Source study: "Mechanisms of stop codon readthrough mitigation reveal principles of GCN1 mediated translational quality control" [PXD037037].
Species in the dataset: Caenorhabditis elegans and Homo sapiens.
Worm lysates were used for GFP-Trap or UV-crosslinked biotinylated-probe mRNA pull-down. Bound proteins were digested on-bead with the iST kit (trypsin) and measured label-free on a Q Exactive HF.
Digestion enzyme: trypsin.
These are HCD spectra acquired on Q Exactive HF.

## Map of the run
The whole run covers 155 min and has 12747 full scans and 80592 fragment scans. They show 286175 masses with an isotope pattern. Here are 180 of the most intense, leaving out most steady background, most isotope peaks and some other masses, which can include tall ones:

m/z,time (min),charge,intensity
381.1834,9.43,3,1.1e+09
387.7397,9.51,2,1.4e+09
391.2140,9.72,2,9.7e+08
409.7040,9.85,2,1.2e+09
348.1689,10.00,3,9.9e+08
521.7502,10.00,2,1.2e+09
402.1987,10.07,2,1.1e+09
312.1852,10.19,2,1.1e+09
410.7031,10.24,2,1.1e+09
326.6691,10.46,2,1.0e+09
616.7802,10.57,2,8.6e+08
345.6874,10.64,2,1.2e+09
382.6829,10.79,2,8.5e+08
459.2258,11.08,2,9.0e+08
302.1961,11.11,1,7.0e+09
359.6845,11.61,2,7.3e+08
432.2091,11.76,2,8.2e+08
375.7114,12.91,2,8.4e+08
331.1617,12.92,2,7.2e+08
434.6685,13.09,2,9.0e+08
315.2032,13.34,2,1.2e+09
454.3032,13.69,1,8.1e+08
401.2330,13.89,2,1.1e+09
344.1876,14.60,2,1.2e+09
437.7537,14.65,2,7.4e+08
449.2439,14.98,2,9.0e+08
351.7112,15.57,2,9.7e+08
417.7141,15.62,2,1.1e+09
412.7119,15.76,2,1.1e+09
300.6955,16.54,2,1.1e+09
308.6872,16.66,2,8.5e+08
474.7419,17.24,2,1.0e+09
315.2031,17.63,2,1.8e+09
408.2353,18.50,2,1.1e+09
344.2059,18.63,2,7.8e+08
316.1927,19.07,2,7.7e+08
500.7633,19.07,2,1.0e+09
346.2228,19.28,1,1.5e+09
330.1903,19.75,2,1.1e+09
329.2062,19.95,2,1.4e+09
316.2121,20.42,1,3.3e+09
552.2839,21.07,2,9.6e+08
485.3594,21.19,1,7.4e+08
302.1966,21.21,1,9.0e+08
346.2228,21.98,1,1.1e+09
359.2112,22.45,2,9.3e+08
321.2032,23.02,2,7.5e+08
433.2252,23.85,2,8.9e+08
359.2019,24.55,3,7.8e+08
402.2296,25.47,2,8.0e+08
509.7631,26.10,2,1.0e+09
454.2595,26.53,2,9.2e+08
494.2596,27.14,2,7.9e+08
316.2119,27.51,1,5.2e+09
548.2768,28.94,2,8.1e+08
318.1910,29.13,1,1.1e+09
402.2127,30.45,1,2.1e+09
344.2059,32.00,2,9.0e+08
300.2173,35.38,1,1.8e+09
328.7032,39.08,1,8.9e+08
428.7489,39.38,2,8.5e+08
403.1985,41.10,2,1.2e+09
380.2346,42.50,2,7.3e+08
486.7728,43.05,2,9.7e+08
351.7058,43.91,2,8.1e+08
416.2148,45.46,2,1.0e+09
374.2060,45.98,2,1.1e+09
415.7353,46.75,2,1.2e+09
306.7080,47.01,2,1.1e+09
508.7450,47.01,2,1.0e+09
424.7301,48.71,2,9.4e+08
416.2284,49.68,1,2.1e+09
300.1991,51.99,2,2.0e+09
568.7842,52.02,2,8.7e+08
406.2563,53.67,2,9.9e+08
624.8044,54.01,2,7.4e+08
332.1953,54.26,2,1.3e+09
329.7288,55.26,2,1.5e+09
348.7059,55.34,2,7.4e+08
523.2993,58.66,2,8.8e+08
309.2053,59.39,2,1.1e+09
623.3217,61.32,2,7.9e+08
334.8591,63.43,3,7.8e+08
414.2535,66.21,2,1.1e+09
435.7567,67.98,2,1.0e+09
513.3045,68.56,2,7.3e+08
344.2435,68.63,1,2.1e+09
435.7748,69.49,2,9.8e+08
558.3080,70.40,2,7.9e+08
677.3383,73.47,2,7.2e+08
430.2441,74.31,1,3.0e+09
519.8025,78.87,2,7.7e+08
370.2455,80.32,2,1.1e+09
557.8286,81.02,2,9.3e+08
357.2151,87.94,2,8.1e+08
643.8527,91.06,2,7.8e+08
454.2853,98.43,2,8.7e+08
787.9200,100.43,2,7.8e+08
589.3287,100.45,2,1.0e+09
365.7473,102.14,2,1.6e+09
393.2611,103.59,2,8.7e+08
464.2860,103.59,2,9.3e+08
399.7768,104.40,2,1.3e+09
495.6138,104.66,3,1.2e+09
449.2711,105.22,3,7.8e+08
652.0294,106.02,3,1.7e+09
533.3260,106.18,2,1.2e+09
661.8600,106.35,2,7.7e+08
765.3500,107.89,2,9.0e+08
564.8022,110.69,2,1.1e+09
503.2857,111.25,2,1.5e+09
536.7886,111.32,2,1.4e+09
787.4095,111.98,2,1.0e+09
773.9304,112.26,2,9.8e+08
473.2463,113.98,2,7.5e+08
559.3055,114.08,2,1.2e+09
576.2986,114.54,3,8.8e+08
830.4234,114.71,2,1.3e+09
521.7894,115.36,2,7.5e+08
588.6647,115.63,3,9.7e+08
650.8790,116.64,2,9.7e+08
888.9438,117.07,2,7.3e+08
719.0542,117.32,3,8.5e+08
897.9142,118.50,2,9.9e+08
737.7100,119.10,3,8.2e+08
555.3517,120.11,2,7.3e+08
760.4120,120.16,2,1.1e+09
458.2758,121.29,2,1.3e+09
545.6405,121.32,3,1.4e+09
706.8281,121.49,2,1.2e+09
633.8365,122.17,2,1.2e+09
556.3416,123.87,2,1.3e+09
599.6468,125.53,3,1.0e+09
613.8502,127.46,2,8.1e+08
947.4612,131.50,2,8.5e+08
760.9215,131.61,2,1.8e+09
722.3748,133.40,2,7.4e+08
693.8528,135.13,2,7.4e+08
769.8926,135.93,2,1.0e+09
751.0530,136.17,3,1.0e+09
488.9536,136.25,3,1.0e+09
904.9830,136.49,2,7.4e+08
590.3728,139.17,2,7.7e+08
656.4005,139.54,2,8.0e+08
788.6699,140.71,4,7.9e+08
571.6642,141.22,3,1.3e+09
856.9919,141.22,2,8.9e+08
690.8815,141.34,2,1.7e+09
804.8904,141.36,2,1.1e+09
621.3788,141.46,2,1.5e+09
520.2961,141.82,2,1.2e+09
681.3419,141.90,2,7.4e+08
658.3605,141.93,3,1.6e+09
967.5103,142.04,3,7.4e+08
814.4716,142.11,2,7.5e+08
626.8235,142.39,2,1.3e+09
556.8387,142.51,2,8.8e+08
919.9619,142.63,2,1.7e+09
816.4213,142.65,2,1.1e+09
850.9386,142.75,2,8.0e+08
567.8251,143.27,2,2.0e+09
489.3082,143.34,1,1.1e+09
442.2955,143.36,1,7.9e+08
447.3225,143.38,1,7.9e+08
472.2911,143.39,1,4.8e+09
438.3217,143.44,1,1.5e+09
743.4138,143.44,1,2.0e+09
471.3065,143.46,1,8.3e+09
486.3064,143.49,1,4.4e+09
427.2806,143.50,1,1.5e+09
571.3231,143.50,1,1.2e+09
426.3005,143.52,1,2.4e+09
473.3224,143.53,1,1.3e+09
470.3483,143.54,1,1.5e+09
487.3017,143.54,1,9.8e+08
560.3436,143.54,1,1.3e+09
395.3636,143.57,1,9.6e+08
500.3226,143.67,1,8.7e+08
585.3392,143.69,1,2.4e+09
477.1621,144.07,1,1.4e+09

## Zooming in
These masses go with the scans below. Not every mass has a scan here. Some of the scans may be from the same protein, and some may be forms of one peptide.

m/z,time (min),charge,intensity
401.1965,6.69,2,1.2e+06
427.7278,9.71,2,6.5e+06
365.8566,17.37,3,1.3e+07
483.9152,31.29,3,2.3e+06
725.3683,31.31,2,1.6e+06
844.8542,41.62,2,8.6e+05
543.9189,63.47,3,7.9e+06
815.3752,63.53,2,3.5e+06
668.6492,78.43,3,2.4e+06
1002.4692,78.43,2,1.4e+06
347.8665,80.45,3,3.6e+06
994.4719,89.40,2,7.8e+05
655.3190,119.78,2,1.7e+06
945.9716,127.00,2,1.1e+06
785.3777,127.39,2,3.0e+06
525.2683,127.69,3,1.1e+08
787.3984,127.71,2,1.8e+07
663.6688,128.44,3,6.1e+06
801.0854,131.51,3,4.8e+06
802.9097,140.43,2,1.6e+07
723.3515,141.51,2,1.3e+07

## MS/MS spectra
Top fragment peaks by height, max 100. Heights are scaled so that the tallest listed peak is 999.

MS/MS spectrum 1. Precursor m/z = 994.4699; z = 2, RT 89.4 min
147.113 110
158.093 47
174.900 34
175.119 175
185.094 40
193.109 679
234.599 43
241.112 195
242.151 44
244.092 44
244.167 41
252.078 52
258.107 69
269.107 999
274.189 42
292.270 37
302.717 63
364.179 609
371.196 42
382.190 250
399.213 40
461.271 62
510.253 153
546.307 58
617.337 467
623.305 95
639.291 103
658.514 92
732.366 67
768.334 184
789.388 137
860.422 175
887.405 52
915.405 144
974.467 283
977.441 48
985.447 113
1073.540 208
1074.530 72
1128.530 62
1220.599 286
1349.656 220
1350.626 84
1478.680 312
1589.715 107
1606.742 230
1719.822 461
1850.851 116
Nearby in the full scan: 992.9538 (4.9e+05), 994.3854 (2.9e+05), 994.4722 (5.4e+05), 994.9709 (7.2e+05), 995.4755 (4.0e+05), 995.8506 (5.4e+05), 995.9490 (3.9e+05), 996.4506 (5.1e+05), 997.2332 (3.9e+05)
Peptide candidates:
1. HMLQEEFVNAGDASGAGVR | 99%
Peak labels:
158.093	y1-NH3+
175.119	y1+
241.112	a2+
242.151	internal LQ
244.092	internal AGD
258.107	internal QE
269.107	b2+
274.189	y2+
364.179	b3-H2O+
371.196	internal LQE
382.190	b3+
510.253	b4+
546.307	y6+
617.337	y7+
639.291	b5+
732.366	y8+
768.334	b6+
789.388	y9+
860.422	y10+
887.405	a7+
915.405	b7+
974.467	y11+
985.447	precursor-H2O++
1073.540	y12+
1128.530	b9+
1220.599	y13+
1349.656	y14+
1478.680	y15+
1589.715	y16-NH3+
1606.742	y16+
1719.822	y17+
1850.851	y18+

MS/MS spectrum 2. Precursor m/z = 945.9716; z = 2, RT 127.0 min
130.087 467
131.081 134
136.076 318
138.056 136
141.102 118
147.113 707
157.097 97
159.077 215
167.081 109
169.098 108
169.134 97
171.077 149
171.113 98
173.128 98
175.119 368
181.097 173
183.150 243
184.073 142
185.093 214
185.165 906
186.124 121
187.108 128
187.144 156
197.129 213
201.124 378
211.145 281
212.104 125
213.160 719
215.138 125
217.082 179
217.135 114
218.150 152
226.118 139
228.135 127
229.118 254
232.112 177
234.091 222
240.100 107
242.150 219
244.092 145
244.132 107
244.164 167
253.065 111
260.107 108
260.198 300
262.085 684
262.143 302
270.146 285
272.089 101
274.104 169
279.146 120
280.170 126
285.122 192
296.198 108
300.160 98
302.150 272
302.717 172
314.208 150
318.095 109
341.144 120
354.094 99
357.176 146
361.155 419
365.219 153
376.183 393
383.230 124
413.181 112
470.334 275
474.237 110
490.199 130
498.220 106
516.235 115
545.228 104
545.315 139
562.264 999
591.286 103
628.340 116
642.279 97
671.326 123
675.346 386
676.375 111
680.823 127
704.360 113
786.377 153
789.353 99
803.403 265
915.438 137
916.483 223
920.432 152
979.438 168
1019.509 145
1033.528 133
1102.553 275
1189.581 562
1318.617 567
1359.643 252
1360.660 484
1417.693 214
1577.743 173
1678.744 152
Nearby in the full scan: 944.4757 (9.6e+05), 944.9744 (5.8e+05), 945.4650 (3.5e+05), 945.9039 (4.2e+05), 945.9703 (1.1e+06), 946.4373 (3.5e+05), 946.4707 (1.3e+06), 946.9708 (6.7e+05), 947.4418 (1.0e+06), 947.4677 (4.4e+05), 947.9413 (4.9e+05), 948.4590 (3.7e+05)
Peptide candidates:
1. IVTC[Carbamidomethyl]VESGELQIWNDK | 99%
Peak labels:
130.087	y1-NH3+
147.113	y1+
185.165	a2+
213.160	b2+
244.132	y2-H2O+
262.143	y2+
274.104	internal ESG
296.198	b3-H2O+
314.208	b3+
361.155	internal VTC[Carbamidomethyl]
376.183	y3+
474.237	b4+
490.199	internal TC[Carbamidomethyl]VE
545.228	y4-NH3+
562.264	y4+
675.346	y5+
786.377	y6-NH3+
789.353	y13++
803.403	y6+
916.483	y7+
1102.553	y9+
1189.581	y10+
1318.617	y11+
1417.693	y12+
1577.743	y13+
1678.744	y14+

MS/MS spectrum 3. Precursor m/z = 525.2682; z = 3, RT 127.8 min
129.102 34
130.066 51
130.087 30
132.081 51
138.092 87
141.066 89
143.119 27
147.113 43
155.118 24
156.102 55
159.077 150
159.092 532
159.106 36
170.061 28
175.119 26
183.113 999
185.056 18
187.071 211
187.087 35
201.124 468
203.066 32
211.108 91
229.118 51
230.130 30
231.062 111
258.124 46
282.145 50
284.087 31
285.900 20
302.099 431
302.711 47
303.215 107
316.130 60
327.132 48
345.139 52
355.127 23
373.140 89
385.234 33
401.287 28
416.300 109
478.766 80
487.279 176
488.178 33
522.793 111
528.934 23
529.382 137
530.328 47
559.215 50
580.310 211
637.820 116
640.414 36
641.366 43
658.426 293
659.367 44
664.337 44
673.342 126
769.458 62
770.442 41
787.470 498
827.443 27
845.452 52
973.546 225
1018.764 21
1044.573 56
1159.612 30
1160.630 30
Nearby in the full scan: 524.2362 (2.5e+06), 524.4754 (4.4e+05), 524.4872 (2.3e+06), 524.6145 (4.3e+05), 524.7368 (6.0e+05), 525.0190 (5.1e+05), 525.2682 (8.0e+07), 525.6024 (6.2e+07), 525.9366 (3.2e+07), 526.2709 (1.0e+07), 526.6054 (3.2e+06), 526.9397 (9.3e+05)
Peptide candidates:
1. EVADDAWEELLRK | 99%
Peak labels:
129.102	y1-H2O+
130.087	y1-NH3+
147.113	y1+
159.077	internal AD-CO
159.092	imm(W)
187.071	internal AD
201.124	a2+
203.066	internal DD-CO
211.108	b2-H2O+
229.118	b2+
230.130	internal AW-CO
231.062	internal DD
258.124	internal AW
282.145	b3-H2O+
302.099	internal ADD
303.215	y2+
316.130	internal WE
385.234	y6-H2O++
416.300	y3+
478.766	y7-NH3++
487.279	y7++
488.178	internal DDAW
522.793	y8++
529.382	y4+
580.310	y9++
637.820	y10++
640.414	y5-H2O+
658.426	y5+
664.337	y11-H2O++
673.342	y11++
769.458	y6-H2O+
770.442	y6-NH3+
787.470	y6+
973.546	y7+
1044.573	y8+
1159.612	y9+

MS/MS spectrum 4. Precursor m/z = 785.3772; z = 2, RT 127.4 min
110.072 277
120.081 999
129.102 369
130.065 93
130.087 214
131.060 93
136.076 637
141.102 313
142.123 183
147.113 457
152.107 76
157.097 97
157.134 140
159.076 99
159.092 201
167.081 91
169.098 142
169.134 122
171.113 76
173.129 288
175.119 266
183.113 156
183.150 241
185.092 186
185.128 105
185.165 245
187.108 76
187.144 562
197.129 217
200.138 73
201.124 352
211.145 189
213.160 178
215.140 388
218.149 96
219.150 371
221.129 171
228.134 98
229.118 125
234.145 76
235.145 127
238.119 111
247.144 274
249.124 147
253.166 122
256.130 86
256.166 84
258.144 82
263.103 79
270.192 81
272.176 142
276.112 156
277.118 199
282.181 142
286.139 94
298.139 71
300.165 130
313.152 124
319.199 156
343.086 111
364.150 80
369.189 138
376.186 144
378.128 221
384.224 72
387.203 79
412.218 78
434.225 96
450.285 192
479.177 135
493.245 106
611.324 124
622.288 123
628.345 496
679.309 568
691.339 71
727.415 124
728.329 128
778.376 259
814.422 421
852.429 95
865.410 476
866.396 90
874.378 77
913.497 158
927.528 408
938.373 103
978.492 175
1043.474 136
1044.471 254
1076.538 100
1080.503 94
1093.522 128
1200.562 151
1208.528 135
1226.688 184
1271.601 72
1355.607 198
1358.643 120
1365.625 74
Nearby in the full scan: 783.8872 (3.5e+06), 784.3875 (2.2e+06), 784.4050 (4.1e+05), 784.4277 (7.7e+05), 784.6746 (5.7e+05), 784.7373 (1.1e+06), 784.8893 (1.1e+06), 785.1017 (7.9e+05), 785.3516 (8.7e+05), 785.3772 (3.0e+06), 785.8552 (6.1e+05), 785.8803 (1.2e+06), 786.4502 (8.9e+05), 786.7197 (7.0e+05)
Peptide candidates:
1. ITFDDLSVGGMDTAK | 99%
Peak labels:
120.081	imm(F)
129.102	y1-H2O+
130.087	y1-NH3+
147.113	y1+
187.144	a2+
197.129	b2-H2O+
200.138	y2-H2O+
201.124	y2-NH3+
215.140	b2+
218.149	y2+
319.199	y3+
364.150	internal TFD
378.128	internal FDD
434.225	y4+
479.177	internal TFDD
622.288	y6+
679.309	y7+
778.376	y8+
865.410	y9+
978.492	y10+
1093.522	y11+
1355.607	y13+

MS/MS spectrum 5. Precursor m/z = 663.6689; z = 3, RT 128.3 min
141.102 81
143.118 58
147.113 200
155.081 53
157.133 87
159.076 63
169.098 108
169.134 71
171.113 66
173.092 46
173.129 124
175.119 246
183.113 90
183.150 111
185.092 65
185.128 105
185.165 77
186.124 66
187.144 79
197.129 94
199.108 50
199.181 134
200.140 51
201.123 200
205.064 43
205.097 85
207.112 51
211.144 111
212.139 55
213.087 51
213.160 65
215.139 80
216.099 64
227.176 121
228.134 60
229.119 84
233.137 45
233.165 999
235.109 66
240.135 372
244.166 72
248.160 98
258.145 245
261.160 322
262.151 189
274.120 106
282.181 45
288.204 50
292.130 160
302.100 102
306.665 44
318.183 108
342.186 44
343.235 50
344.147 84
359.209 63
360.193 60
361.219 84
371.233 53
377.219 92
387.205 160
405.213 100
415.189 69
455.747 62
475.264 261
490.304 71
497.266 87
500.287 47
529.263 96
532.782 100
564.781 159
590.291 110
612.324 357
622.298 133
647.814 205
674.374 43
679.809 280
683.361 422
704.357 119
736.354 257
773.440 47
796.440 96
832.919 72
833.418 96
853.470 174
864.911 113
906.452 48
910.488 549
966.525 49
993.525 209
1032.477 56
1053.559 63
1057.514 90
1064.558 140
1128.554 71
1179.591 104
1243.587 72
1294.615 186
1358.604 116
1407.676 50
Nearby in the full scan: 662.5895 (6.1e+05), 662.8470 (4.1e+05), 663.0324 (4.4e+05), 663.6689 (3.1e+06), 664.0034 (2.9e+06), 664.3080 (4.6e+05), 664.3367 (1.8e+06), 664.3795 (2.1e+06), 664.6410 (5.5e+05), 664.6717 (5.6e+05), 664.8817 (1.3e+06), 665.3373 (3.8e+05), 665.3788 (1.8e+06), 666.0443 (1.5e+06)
Peptide candidates:
1. LFGSLIDDAM[Oxidation]GGIAHNVSR | 99%
Peak labels:
143.118	internal GI-CO
157.133	internal IA-CO
171.113	internal GI
173.129	internal SL-CO
175.119	y1+
183.113	internal SL-H2O
185.128	internal IA
199.181	internal LI-CO
201.123	internal SL
205.064	internal M[Oxidation]G
205.097	internal FG
227.176	internal LI
228.134	internal GGI
229.119	internal ID
233.165	a2+
240.135	internal GSL-H2O
258.145	internal GSL
261.160	b2+
262.151	y2+
274.120	internal FGS-H2O
292.130	internal FGS
302.100	internal DDA
306.665	y5++
318.183	b3+
342.186	y6++
344.147	internal IDD
361.219	y3+
377.219	a4+
387.205	b4-H2O+
405.213	b4+
455.747	y9++
475.264	y4+
497.266	y10-CH4SO++
500.287	b5-H2O+
529.263	y10++
532.782	y11-CH4SO++
564.781	y11++
612.324	y5+
622.298	y12++
647.814	y13-CH4SO++
679.809	y13++
683.361	y6+
704.357	y14-CH4SO++
736.354	y14++
796.440	y7+
832.919	y17-CH4SO++
833.418	y17-CH4SO++ 13C
853.470	y8+
864.911	y17++
910.488	y9+
993.525	y10-CH4SO+
1057.514	y10+
1064.558	y11-CH4SO+
1128.554	y11+
1179.591	y12-CH4SO+
1243.587	y12+
1294.615	y13-CH4SO+
1358.604	y13+

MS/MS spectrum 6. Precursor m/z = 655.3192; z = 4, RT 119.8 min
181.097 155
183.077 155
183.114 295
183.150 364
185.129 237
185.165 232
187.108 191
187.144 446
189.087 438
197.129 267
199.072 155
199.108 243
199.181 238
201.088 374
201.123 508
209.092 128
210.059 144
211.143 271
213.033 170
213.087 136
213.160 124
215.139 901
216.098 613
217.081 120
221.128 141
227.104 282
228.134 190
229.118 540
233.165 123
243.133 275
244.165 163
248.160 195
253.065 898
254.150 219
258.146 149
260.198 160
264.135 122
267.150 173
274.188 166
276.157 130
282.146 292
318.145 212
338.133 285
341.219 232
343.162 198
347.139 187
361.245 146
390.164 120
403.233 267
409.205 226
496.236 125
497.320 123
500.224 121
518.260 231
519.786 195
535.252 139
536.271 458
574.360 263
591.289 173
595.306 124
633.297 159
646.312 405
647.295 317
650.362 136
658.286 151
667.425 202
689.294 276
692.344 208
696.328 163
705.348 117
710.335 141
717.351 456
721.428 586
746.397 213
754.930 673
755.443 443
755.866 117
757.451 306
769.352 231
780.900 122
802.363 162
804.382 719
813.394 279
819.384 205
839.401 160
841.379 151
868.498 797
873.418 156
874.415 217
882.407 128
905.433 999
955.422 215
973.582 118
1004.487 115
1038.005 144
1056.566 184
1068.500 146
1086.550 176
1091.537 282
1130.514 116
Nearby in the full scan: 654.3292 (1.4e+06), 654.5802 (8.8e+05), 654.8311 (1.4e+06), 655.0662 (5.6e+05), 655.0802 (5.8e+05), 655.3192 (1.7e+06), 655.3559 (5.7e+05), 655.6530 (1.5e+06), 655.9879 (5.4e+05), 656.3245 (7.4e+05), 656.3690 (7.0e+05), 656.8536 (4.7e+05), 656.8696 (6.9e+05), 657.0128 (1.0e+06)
Peptide candidates:
1. TTYAVDHREGYPFFINNLDTDK selected as M+2 | 75%
Peak labels:
518.260	b5-H2O+
536.271	b5+
591.289	y5+
633.297	b6-H2O+
647.295	b11++
705.348	y6+
769.352	b13++
802.363	y7-NH3+
819.384	y7+
1004.487	b17-H2O++
1130.514	b10+

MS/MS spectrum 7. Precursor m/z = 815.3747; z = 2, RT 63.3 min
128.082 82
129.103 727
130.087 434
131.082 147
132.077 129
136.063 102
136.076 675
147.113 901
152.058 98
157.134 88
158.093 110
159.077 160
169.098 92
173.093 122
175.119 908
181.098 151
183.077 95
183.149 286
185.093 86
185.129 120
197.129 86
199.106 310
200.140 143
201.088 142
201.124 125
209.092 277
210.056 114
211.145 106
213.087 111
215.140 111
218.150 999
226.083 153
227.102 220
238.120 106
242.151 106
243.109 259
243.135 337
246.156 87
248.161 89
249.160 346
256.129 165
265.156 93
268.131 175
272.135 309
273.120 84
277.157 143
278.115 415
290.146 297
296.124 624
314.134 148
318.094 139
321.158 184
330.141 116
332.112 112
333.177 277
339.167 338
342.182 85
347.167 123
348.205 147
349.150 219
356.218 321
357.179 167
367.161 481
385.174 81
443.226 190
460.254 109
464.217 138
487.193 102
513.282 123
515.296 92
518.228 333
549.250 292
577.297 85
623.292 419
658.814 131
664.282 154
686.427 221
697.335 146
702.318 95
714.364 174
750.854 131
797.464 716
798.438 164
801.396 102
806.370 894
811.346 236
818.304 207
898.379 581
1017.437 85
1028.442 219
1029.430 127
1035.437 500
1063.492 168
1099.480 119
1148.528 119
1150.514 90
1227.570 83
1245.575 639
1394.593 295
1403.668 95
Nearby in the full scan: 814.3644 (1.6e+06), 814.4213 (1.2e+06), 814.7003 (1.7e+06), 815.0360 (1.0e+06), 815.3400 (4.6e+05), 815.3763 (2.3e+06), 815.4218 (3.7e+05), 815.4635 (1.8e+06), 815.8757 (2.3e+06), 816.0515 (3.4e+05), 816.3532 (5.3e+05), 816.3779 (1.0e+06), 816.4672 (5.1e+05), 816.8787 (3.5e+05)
Peptide candidates:
1. EPSAPLHSFDSEDAK | 99%
Peak labels:
129.103	y1-H2O+
130.087	y1-NH3+
131.082	internal SA-CO
147.113	y1+
159.077	internal SA
169.098	internal AP
183.149	internal PL-CO
185.093	internal PS
199.106	a2+
200.140	y2-H2O+
201.124	y2-NH3+
209.092	b2-H2O+
211.145	internal PL
218.150	y2+
227.102	b2+
238.120	internal PSA-H2O
256.129	internal PSA
296.124	b3-H2O+
314.134	b3+
332.112	internal DSE
333.177	y3+
348.205	internal PLH
357.179	a4+
367.161	b4-H2O+
385.174	b4+
464.217	b5-H2O+
487.193	internal HSFD
518.228	y9++
549.250	y5+
577.297	b6-H2O+
623.292	y11++
658.814	y12++
664.282	y6+
697.335	internal PLHSFD
702.318	y13++
714.364	b7-H2O+
750.854	y14++
801.396	b8-H2O+
806.370	precursor-H2O++
811.346	y7+
898.379	y8+
1017.437	y9-H2O+
1035.437	y9+
1063.492	b10-H2O+
1148.528	y10+
1150.514	b11-H2O+
1227.570	y11-H2O+
1245.575	y11+
1394.593	b13-H2O+

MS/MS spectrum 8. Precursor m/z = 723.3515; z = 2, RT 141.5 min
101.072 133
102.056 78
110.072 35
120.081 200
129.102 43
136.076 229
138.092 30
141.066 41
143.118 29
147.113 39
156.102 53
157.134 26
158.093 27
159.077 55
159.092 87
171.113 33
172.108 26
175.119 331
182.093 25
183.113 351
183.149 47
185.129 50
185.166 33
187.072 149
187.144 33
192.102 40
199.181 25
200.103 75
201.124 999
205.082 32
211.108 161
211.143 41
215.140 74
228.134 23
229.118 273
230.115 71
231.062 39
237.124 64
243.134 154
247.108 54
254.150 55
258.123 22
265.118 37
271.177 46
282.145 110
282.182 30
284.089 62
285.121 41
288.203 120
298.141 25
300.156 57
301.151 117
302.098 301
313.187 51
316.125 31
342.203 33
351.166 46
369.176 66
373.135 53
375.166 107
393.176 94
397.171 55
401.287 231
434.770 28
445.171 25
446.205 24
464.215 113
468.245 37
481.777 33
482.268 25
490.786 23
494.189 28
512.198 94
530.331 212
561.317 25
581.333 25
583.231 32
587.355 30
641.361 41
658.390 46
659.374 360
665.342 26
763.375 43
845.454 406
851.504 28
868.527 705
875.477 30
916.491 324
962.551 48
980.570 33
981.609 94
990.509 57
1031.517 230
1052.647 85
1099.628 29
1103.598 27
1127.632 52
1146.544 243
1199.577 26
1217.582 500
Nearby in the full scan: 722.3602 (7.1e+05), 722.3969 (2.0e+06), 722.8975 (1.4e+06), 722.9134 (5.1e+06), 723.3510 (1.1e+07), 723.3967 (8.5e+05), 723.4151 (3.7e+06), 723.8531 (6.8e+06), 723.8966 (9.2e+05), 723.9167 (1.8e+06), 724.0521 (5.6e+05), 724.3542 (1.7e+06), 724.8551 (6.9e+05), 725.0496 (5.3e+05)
Against scan 3, this peptide measures about 128.09 Da lighter. Shared peaks include scan 3's b2+. Moved by the same mass: scan 3's y2+ to 175.119 (y1+ here), y3+ to 288.203 (y2+ here), y4+ to 401.287 (y3+ here), y5+ to 530.331 (y4+ here), y6+ to 659.374 (y5+ here).
Peptide candidates:
1. EVADDAWEELLR | 99%
Peak labels:
102.056	a1+
143.118	internal VA-CO
158.093	y1-NH3+
159.077	internal AD-CO
159.092	imm(W)
171.113	internal VA
175.119	y1+
187.072	internal AD
201.124	a2+
211.108	b2-H2O+
215.140	internal EL-CO
229.118	b2+
231.062	internal DD
243.134	internal EL
258.123	internal AW
271.177	y2-NH3+
282.145	b3-H2O+
288.203	y2+
300.156	b3+
302.098	internal ADD
373.135	internal ADDA
397.171	b4-H2O+
401.287	y3+
445.171	internal WEE
512.198	b5-H2O+
530.331	y4+
583.231	b6-H2O+
641.361	y5-H2O+
659.374	y5+
845.454	y6+
916.491	y7+
1031.517	y8+
1146.544	y9+
1199.577	y10-H2O+
1217.582	y10+
Likely co-fragmented peptide: YTQALPLAADLIR, charge 2, m/z 722.91; its peaks: b2+ 265.118, b3+ 393.176, b4+ 464.215, y5+ 587.355, y6+ 658.390, y8+ 868.527, y9+ 981.609, y10+ 1052.647

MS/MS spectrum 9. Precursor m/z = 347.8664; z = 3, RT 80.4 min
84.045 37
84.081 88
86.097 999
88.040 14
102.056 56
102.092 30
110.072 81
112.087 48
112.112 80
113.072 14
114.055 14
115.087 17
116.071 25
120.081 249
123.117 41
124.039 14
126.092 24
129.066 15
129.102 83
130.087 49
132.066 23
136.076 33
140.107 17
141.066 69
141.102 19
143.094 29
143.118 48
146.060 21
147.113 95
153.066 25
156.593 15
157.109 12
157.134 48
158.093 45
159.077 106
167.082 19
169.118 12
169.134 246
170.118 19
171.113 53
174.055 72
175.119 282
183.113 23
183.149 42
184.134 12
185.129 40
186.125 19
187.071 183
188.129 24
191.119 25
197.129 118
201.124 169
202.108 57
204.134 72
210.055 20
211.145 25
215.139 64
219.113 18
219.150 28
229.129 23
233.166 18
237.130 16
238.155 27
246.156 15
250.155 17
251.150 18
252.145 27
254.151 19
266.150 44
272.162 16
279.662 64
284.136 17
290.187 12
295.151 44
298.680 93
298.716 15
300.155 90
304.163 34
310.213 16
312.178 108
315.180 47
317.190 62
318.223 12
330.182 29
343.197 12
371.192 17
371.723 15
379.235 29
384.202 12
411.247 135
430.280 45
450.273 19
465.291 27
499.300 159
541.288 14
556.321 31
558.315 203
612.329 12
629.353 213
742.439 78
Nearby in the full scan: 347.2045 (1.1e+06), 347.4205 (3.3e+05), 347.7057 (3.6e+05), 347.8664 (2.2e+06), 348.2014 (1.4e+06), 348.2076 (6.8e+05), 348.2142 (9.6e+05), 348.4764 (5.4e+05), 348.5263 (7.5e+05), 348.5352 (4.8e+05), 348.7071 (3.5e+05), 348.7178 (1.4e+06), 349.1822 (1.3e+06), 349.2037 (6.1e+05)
Peptide candidates:
1. LGELAFVHR | 99%
Peak labels:
84.045	imm(E-H2O)
86.097	imm(L/I)
102.056	imm(E)
110.072	imm(H)
112.087	imm(R-NH3)
120.081	imm(F)
143.118	a2+
156.593	y2++
157.109	y1-H2O+
157.134	internal LA-CO
158.093	y1-NH3+
159.077	internal GE-CO
171.113	b2+
175.119	y1+
185.129	internal LA
187.071	internal GE
191.119	internal AF-CO
219.113	internal AF
272.162	a3+
279.662	y4++
295.151	y2-NH3+
300.155	b3+
312.178	y2+
315.180	y5++
371.192	internal GELA
371.723	y6++
384.202	internal FVH
411.247	y3+
541.288	y4-NH3+
558.315	y4+
612.329	y5-NH3+
629.353	y5+
742.439	y6+

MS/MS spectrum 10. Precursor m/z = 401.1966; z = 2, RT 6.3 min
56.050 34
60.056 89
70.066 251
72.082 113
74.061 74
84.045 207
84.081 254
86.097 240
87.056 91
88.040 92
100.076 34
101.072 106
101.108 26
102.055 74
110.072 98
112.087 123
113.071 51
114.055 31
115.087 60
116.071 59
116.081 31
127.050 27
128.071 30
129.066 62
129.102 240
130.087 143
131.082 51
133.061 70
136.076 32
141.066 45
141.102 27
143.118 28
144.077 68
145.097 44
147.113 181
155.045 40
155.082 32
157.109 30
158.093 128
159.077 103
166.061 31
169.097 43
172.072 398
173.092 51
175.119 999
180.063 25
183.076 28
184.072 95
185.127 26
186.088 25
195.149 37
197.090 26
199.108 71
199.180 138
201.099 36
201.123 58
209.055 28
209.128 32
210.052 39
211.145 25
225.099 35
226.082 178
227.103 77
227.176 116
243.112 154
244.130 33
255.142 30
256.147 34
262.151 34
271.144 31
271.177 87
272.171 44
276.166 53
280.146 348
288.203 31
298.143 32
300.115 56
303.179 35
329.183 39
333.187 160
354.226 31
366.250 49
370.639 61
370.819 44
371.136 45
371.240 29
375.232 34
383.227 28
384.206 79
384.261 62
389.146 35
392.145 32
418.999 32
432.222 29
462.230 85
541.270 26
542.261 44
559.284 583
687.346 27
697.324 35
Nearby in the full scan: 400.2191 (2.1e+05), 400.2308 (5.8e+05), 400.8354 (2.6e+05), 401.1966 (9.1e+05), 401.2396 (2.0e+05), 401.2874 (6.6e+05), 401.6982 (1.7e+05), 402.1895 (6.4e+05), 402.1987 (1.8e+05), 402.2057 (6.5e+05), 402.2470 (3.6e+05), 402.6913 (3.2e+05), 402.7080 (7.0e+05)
Peptide candidates:
1. NGAPEASR | 99%
Peak labels:
70.066	imm(P)
84.045	imm(E-H2O)
87.056	a1+
101.072	internal GA-CO
102.055	imm(E)
112.087	imm(R-NH3)
129.066	internal GA
131.082	internal AS-CO
141.066	internal AS-H2O
141.102	internal AP-CO
144.077	a2+
155.045	b2-NH3+
157.109	y1-H2O+
158.093	y1-NH3+
159.077	internal AS
169.097	internal AP
172.072	b2+
175.119	y1+
199.108	internal PE-CO
225.099	b3-H2O+
226.082	b3-NH3+
227.103	internal PE
243.112	b3+
262.151	y2+
271.144	y5-H2O++
280.146	y5++
298.143	internal APE
333.187	y3+
462.230	y4+
541.270	y5-H2O+
542.261	y5-NH3+
559.284	y5+
687.346	y7+

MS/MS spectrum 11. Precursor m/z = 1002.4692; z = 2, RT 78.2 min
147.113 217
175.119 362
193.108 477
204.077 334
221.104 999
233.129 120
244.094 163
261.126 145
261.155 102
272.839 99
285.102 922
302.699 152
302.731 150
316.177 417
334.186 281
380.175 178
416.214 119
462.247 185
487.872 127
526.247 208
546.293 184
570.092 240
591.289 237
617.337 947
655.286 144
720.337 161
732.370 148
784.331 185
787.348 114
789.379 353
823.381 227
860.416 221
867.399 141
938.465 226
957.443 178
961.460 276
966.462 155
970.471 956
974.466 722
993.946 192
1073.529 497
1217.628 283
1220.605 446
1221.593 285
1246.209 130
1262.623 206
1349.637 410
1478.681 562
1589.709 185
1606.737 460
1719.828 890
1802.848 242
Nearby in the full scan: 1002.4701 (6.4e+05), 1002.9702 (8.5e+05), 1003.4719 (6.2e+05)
Compared with scan 1, the neutral mass is about 16.00 Da heavier. The peaks in common include that scan's y10+, y11+, y12+, y13+, y14+, y15+, y16+ and y17+. Moved by the same mass: that scan's b2+ to 285.102, b4+ to 526.247, b5+ to 655.286, b6+ to 784.331.
Peptide candidates:
1. HM[Oxidation]LQEEFVNAGDASGAGVR | 99%
Peak labels:
175.119	y1+
221.104	b2-CH4SO+
233.129	internal M[Oxidation]L-CO
244.094	internal AGD
261.126	internal M[Oxidation]L
285.102	b2+
334.186	b3-CH4SO+
380.175	b3-H2O+
462.247	b4-CH4SO+
526.247	b4+
546.293	y6+
591.289	b5-CH4SO+
617.337	y7+
655.286	b5+
732.370	y8+
784.331	b6+
789.379	y9+
860.416	y10+
867.399	b7-CH4SO+
957.443	y11-NH3+
966.462	b8-CH4SO+
970.471	precursor-CH4SO++
974.466	y11+
993.946	precursor-NH3++
1073.529	y12+
1220.605	y13+
1349.637	y14+
1478.681	y15+
1589.709	y16-NH3+
1606.737	y16+
1719.828	y17+

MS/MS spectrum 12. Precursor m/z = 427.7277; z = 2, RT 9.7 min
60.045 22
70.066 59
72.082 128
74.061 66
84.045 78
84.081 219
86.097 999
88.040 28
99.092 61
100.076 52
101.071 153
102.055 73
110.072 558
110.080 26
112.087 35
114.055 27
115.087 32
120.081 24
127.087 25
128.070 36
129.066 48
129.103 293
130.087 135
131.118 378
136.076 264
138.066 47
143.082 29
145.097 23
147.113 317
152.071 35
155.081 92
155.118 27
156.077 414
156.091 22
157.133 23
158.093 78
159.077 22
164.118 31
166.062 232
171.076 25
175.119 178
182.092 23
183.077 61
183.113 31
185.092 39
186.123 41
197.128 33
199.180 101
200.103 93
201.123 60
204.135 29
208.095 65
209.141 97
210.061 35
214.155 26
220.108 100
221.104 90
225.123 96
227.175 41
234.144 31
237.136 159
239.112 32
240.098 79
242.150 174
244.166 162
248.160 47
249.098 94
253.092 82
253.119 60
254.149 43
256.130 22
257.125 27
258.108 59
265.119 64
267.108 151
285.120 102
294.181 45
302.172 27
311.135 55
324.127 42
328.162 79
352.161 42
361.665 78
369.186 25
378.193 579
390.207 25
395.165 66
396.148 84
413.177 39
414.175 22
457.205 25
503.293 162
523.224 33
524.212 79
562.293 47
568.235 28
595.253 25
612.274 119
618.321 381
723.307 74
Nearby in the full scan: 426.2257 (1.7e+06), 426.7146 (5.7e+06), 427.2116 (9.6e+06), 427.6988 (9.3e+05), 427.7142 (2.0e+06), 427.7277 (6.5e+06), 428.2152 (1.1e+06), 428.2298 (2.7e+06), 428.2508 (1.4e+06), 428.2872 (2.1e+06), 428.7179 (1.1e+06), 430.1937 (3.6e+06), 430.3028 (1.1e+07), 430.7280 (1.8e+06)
Peptide candidates:
1. VHDLQSR | 70%
Peak labels:
60.045	imm(S)
72.082	imm(V)
84.045	imm(Q-NH3)
86.097	imm(L/I)
88.040	imm(D)
101.071	imm(Q)
110.072	imm(H)
112.087	imm(R-NH3)
158.093	y1-NH3+
175.119	y1+
209.141	a2+
237.136	b2+
352.161	b3+
369.186	y6-H2O++
378.193	y6++
390.207	y3+
503.293	y4+
618.321	y5+

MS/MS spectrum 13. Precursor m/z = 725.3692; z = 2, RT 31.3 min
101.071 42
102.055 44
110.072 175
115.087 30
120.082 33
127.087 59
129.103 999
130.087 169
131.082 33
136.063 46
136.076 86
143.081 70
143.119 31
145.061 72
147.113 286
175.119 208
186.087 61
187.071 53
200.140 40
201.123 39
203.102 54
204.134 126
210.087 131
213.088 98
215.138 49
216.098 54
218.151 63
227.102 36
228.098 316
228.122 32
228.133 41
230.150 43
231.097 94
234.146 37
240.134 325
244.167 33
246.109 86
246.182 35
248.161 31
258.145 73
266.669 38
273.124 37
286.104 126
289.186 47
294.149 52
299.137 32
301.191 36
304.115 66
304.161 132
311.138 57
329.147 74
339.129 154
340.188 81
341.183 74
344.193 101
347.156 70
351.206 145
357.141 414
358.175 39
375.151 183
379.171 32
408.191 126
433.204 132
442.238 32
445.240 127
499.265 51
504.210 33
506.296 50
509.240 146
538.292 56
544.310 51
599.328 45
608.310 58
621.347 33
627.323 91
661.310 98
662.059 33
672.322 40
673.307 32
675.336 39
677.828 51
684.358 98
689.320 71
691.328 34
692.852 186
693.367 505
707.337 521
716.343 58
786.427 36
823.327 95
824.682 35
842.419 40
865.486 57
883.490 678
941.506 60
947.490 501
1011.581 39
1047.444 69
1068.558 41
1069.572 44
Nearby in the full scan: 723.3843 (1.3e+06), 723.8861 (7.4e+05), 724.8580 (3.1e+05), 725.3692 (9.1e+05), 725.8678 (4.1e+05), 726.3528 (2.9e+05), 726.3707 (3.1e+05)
Peptide candidates:
1. GSTEKPEIVTGGM[Oxidation]K | 99%
Peak labels:
102.055	imm(E)
129.103	y1-H2O+
130.087	y1-NH3+
145.061	b2+
147.113	y1+
216.098	internal TGG
228.098	b3-H2O+
230.150	y2-CH4SO+
240.134	internal VTG-H2O
246.109	b3+
258.145	internal VTG
294.149	y2+
340.188	internal PEI
344.193	y4-CH4SO+
347.156	a4+
357.141	b4-H2O+
375.151	b4+
408.191	y4+
445.240	y5-CH4SO+
506.296	y10-CH4SO++
509.240	y5+
538.292	y10++
544.310	y6-CH4SO+
608.310	y6+
693.367	precursor-CH4SO++
842.419	b8+
883.490	y9-CH4SO+
941.506	b9+
947.490	y9+
1011.581	y10-CH4SO+

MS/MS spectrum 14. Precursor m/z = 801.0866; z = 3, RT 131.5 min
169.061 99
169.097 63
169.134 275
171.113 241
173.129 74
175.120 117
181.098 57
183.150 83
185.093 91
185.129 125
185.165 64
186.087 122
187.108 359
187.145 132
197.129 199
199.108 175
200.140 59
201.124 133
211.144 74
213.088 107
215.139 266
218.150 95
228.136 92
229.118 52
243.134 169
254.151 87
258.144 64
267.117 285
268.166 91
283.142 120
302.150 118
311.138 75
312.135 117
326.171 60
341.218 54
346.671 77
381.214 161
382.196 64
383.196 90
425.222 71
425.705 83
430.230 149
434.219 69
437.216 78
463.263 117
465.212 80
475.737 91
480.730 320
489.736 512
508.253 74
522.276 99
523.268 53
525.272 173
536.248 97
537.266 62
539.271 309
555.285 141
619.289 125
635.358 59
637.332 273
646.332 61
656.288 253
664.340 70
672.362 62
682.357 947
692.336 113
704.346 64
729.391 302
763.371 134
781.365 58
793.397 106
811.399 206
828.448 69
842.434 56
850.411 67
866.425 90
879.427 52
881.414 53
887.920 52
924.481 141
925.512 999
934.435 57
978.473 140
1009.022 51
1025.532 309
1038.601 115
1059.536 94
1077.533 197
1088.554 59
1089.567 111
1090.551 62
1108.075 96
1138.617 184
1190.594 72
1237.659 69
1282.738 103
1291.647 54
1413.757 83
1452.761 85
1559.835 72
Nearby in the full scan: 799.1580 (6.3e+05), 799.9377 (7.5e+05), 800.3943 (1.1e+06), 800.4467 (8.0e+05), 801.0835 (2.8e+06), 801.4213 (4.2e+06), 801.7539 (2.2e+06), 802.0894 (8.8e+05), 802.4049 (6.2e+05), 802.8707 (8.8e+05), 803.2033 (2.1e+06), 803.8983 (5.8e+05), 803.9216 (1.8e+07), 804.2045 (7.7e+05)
Peptide candidates:
1. SVPTGGELHASQVLTIEPGFYAK | 95%
2. SVPTGGELHAQSVLTIEPGFYAK | 5%
These differ by one swap of neighbours.
Peak labels for the leading candidate:
169.097	b2-H2O+
187.108	b2+
200.140	y2-H2O+
201.124	y2-NH3+
218.150	y2+
302.150	internal PGF
341.218	internal QVL
381.214	y3+
437.216	internal GELH
465.212	internal PGFY
536.248	internal PGFYA
682.357	y6+
793.397	y7-H2O+
811.399	y7+
924.481	y8+
1009.022	y19++
1025.532	y9+
1108.075	y21++
1138.617	y10+

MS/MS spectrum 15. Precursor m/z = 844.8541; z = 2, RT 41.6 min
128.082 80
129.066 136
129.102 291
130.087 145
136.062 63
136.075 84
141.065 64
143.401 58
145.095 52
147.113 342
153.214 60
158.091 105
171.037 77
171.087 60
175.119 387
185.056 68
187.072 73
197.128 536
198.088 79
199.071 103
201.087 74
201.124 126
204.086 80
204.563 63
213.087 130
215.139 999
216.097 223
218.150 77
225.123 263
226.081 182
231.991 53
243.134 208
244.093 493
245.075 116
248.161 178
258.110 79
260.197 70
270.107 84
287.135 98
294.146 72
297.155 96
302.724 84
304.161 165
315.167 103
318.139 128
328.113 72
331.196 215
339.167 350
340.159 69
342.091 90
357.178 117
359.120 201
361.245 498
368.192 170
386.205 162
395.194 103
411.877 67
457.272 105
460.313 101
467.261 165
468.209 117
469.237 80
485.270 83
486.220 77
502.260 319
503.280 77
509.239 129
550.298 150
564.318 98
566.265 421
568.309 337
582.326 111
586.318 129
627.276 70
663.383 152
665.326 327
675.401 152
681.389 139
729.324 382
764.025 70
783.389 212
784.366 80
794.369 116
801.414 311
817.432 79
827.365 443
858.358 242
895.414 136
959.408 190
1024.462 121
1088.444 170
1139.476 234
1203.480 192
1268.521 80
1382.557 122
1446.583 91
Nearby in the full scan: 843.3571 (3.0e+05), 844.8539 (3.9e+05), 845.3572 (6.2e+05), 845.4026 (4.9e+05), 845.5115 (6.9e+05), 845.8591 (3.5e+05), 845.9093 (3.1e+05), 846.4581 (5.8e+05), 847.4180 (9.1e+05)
Peptide candidates:
1. EINEDETEYGNM[Oxidation]TK | 99%
Peak labels:
129.102	y1-H2O+
130.087	y1-NH3+
136.075	imm(Y)
147.113	y1+
215.139	a2+
225.123	b2-H2O+
243.134	b2+
248.161	y2+
331.196	y3-CH4SO+
339.167	b3-H2O+
357.178	b3+
359.120	internal NED
395.194	y3+
468.209	b4-H2O+
486.220	b4+
502.260	y5-CH4SO+
509.239	y4+
566.265	y5+
665.326	y6-CH4SO+
729.324	y6+
794.369	y7-CH4SO+
858.358	y7+
895.414	y8-CH4SO+
959.408	y8+
1024.462	y9-CH4SO+
1088.444	y9+
1203.480	y10+
1268.521	y11-CH4SO+
1446.583	y12+

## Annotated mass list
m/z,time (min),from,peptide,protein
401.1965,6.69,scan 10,NGAPEASR,col-106
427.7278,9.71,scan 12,VHDLQSR (uncertain),"WD repeat-containing protein 74 (O45757), if the peptide is right"
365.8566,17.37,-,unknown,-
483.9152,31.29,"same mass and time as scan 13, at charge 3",GSTEKPEIVTGGM[Oxidation]K,WD repeat-containing protein 74 (O45757)
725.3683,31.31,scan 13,GSTEKPEIVTGGM[Oxidation]K,WD repeat-containing protein 74 (O45757)
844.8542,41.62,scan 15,EINEDETEYGNM[Oxidation]TK,WD repeat-containing protein 74 (O45757)
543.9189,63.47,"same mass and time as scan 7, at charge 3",EPSAPLHSFDSEDAK,mrps-30
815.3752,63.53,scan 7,EPSAPLHSFDSEDAK,mrps-30
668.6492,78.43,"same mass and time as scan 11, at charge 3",HM[Oxidation]LQEEFVNAGDASGAGVR,mrps-30
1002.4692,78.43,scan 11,HM[Oxidation]LQEEFVNAGDASGAGVR,mrps-30
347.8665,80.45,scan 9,LGELAFVHR,mrps-30
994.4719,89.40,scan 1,HMLQEEFVNAGDASGAGVR,mrps-30
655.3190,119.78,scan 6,TTYAVDHREGYPFFINNLDTDK selected as M+2 (uncertain),"uggt-1, if the peptide is right"
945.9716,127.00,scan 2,IVTC[Carbamidomethyl]VESGELQIWNDK,WD repeat-containing protein 74 (O45757)
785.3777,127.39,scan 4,ITFDDLSVGGMDTAK,uggt-1
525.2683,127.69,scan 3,EVADDAWEELLRK,col-106
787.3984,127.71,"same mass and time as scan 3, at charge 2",EVADDAWEELLRK,col-106
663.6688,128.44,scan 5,LFGSLIDDAM[Oxidation]GGIAHNVSR,mrps-30
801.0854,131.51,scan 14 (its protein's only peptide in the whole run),SVPTGGELHASQVLTIEPGFYAK,app-1 (rests on one peptide)
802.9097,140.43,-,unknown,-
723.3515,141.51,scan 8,EVADDAWEELLR,col-106

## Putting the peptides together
- Scans 1, 5, 7, 9 and 11: 4 peptides of Mitochondrial Ribosomal Protein, Small (mrps-30, O61818). These scans cover residues 69-87, 209-227, 280-288 and 299-313 of its 523 residues.
- Scans 2, 13 and 15: 3 peptides of WD repeat-containing protein 74 (CELE_T06E6.1, O45757). These scans cover residues 93-108, 126-139 and 321-334 of its 431 residues. Scan 12 may belong here too.
- Scans 3, 8 and 10: 3 peptides of Nematode cuticle collagen N-terminal domain-containing protein (col-106, Q8MXT6). These scans cover residues 46-66 of its 296 residues.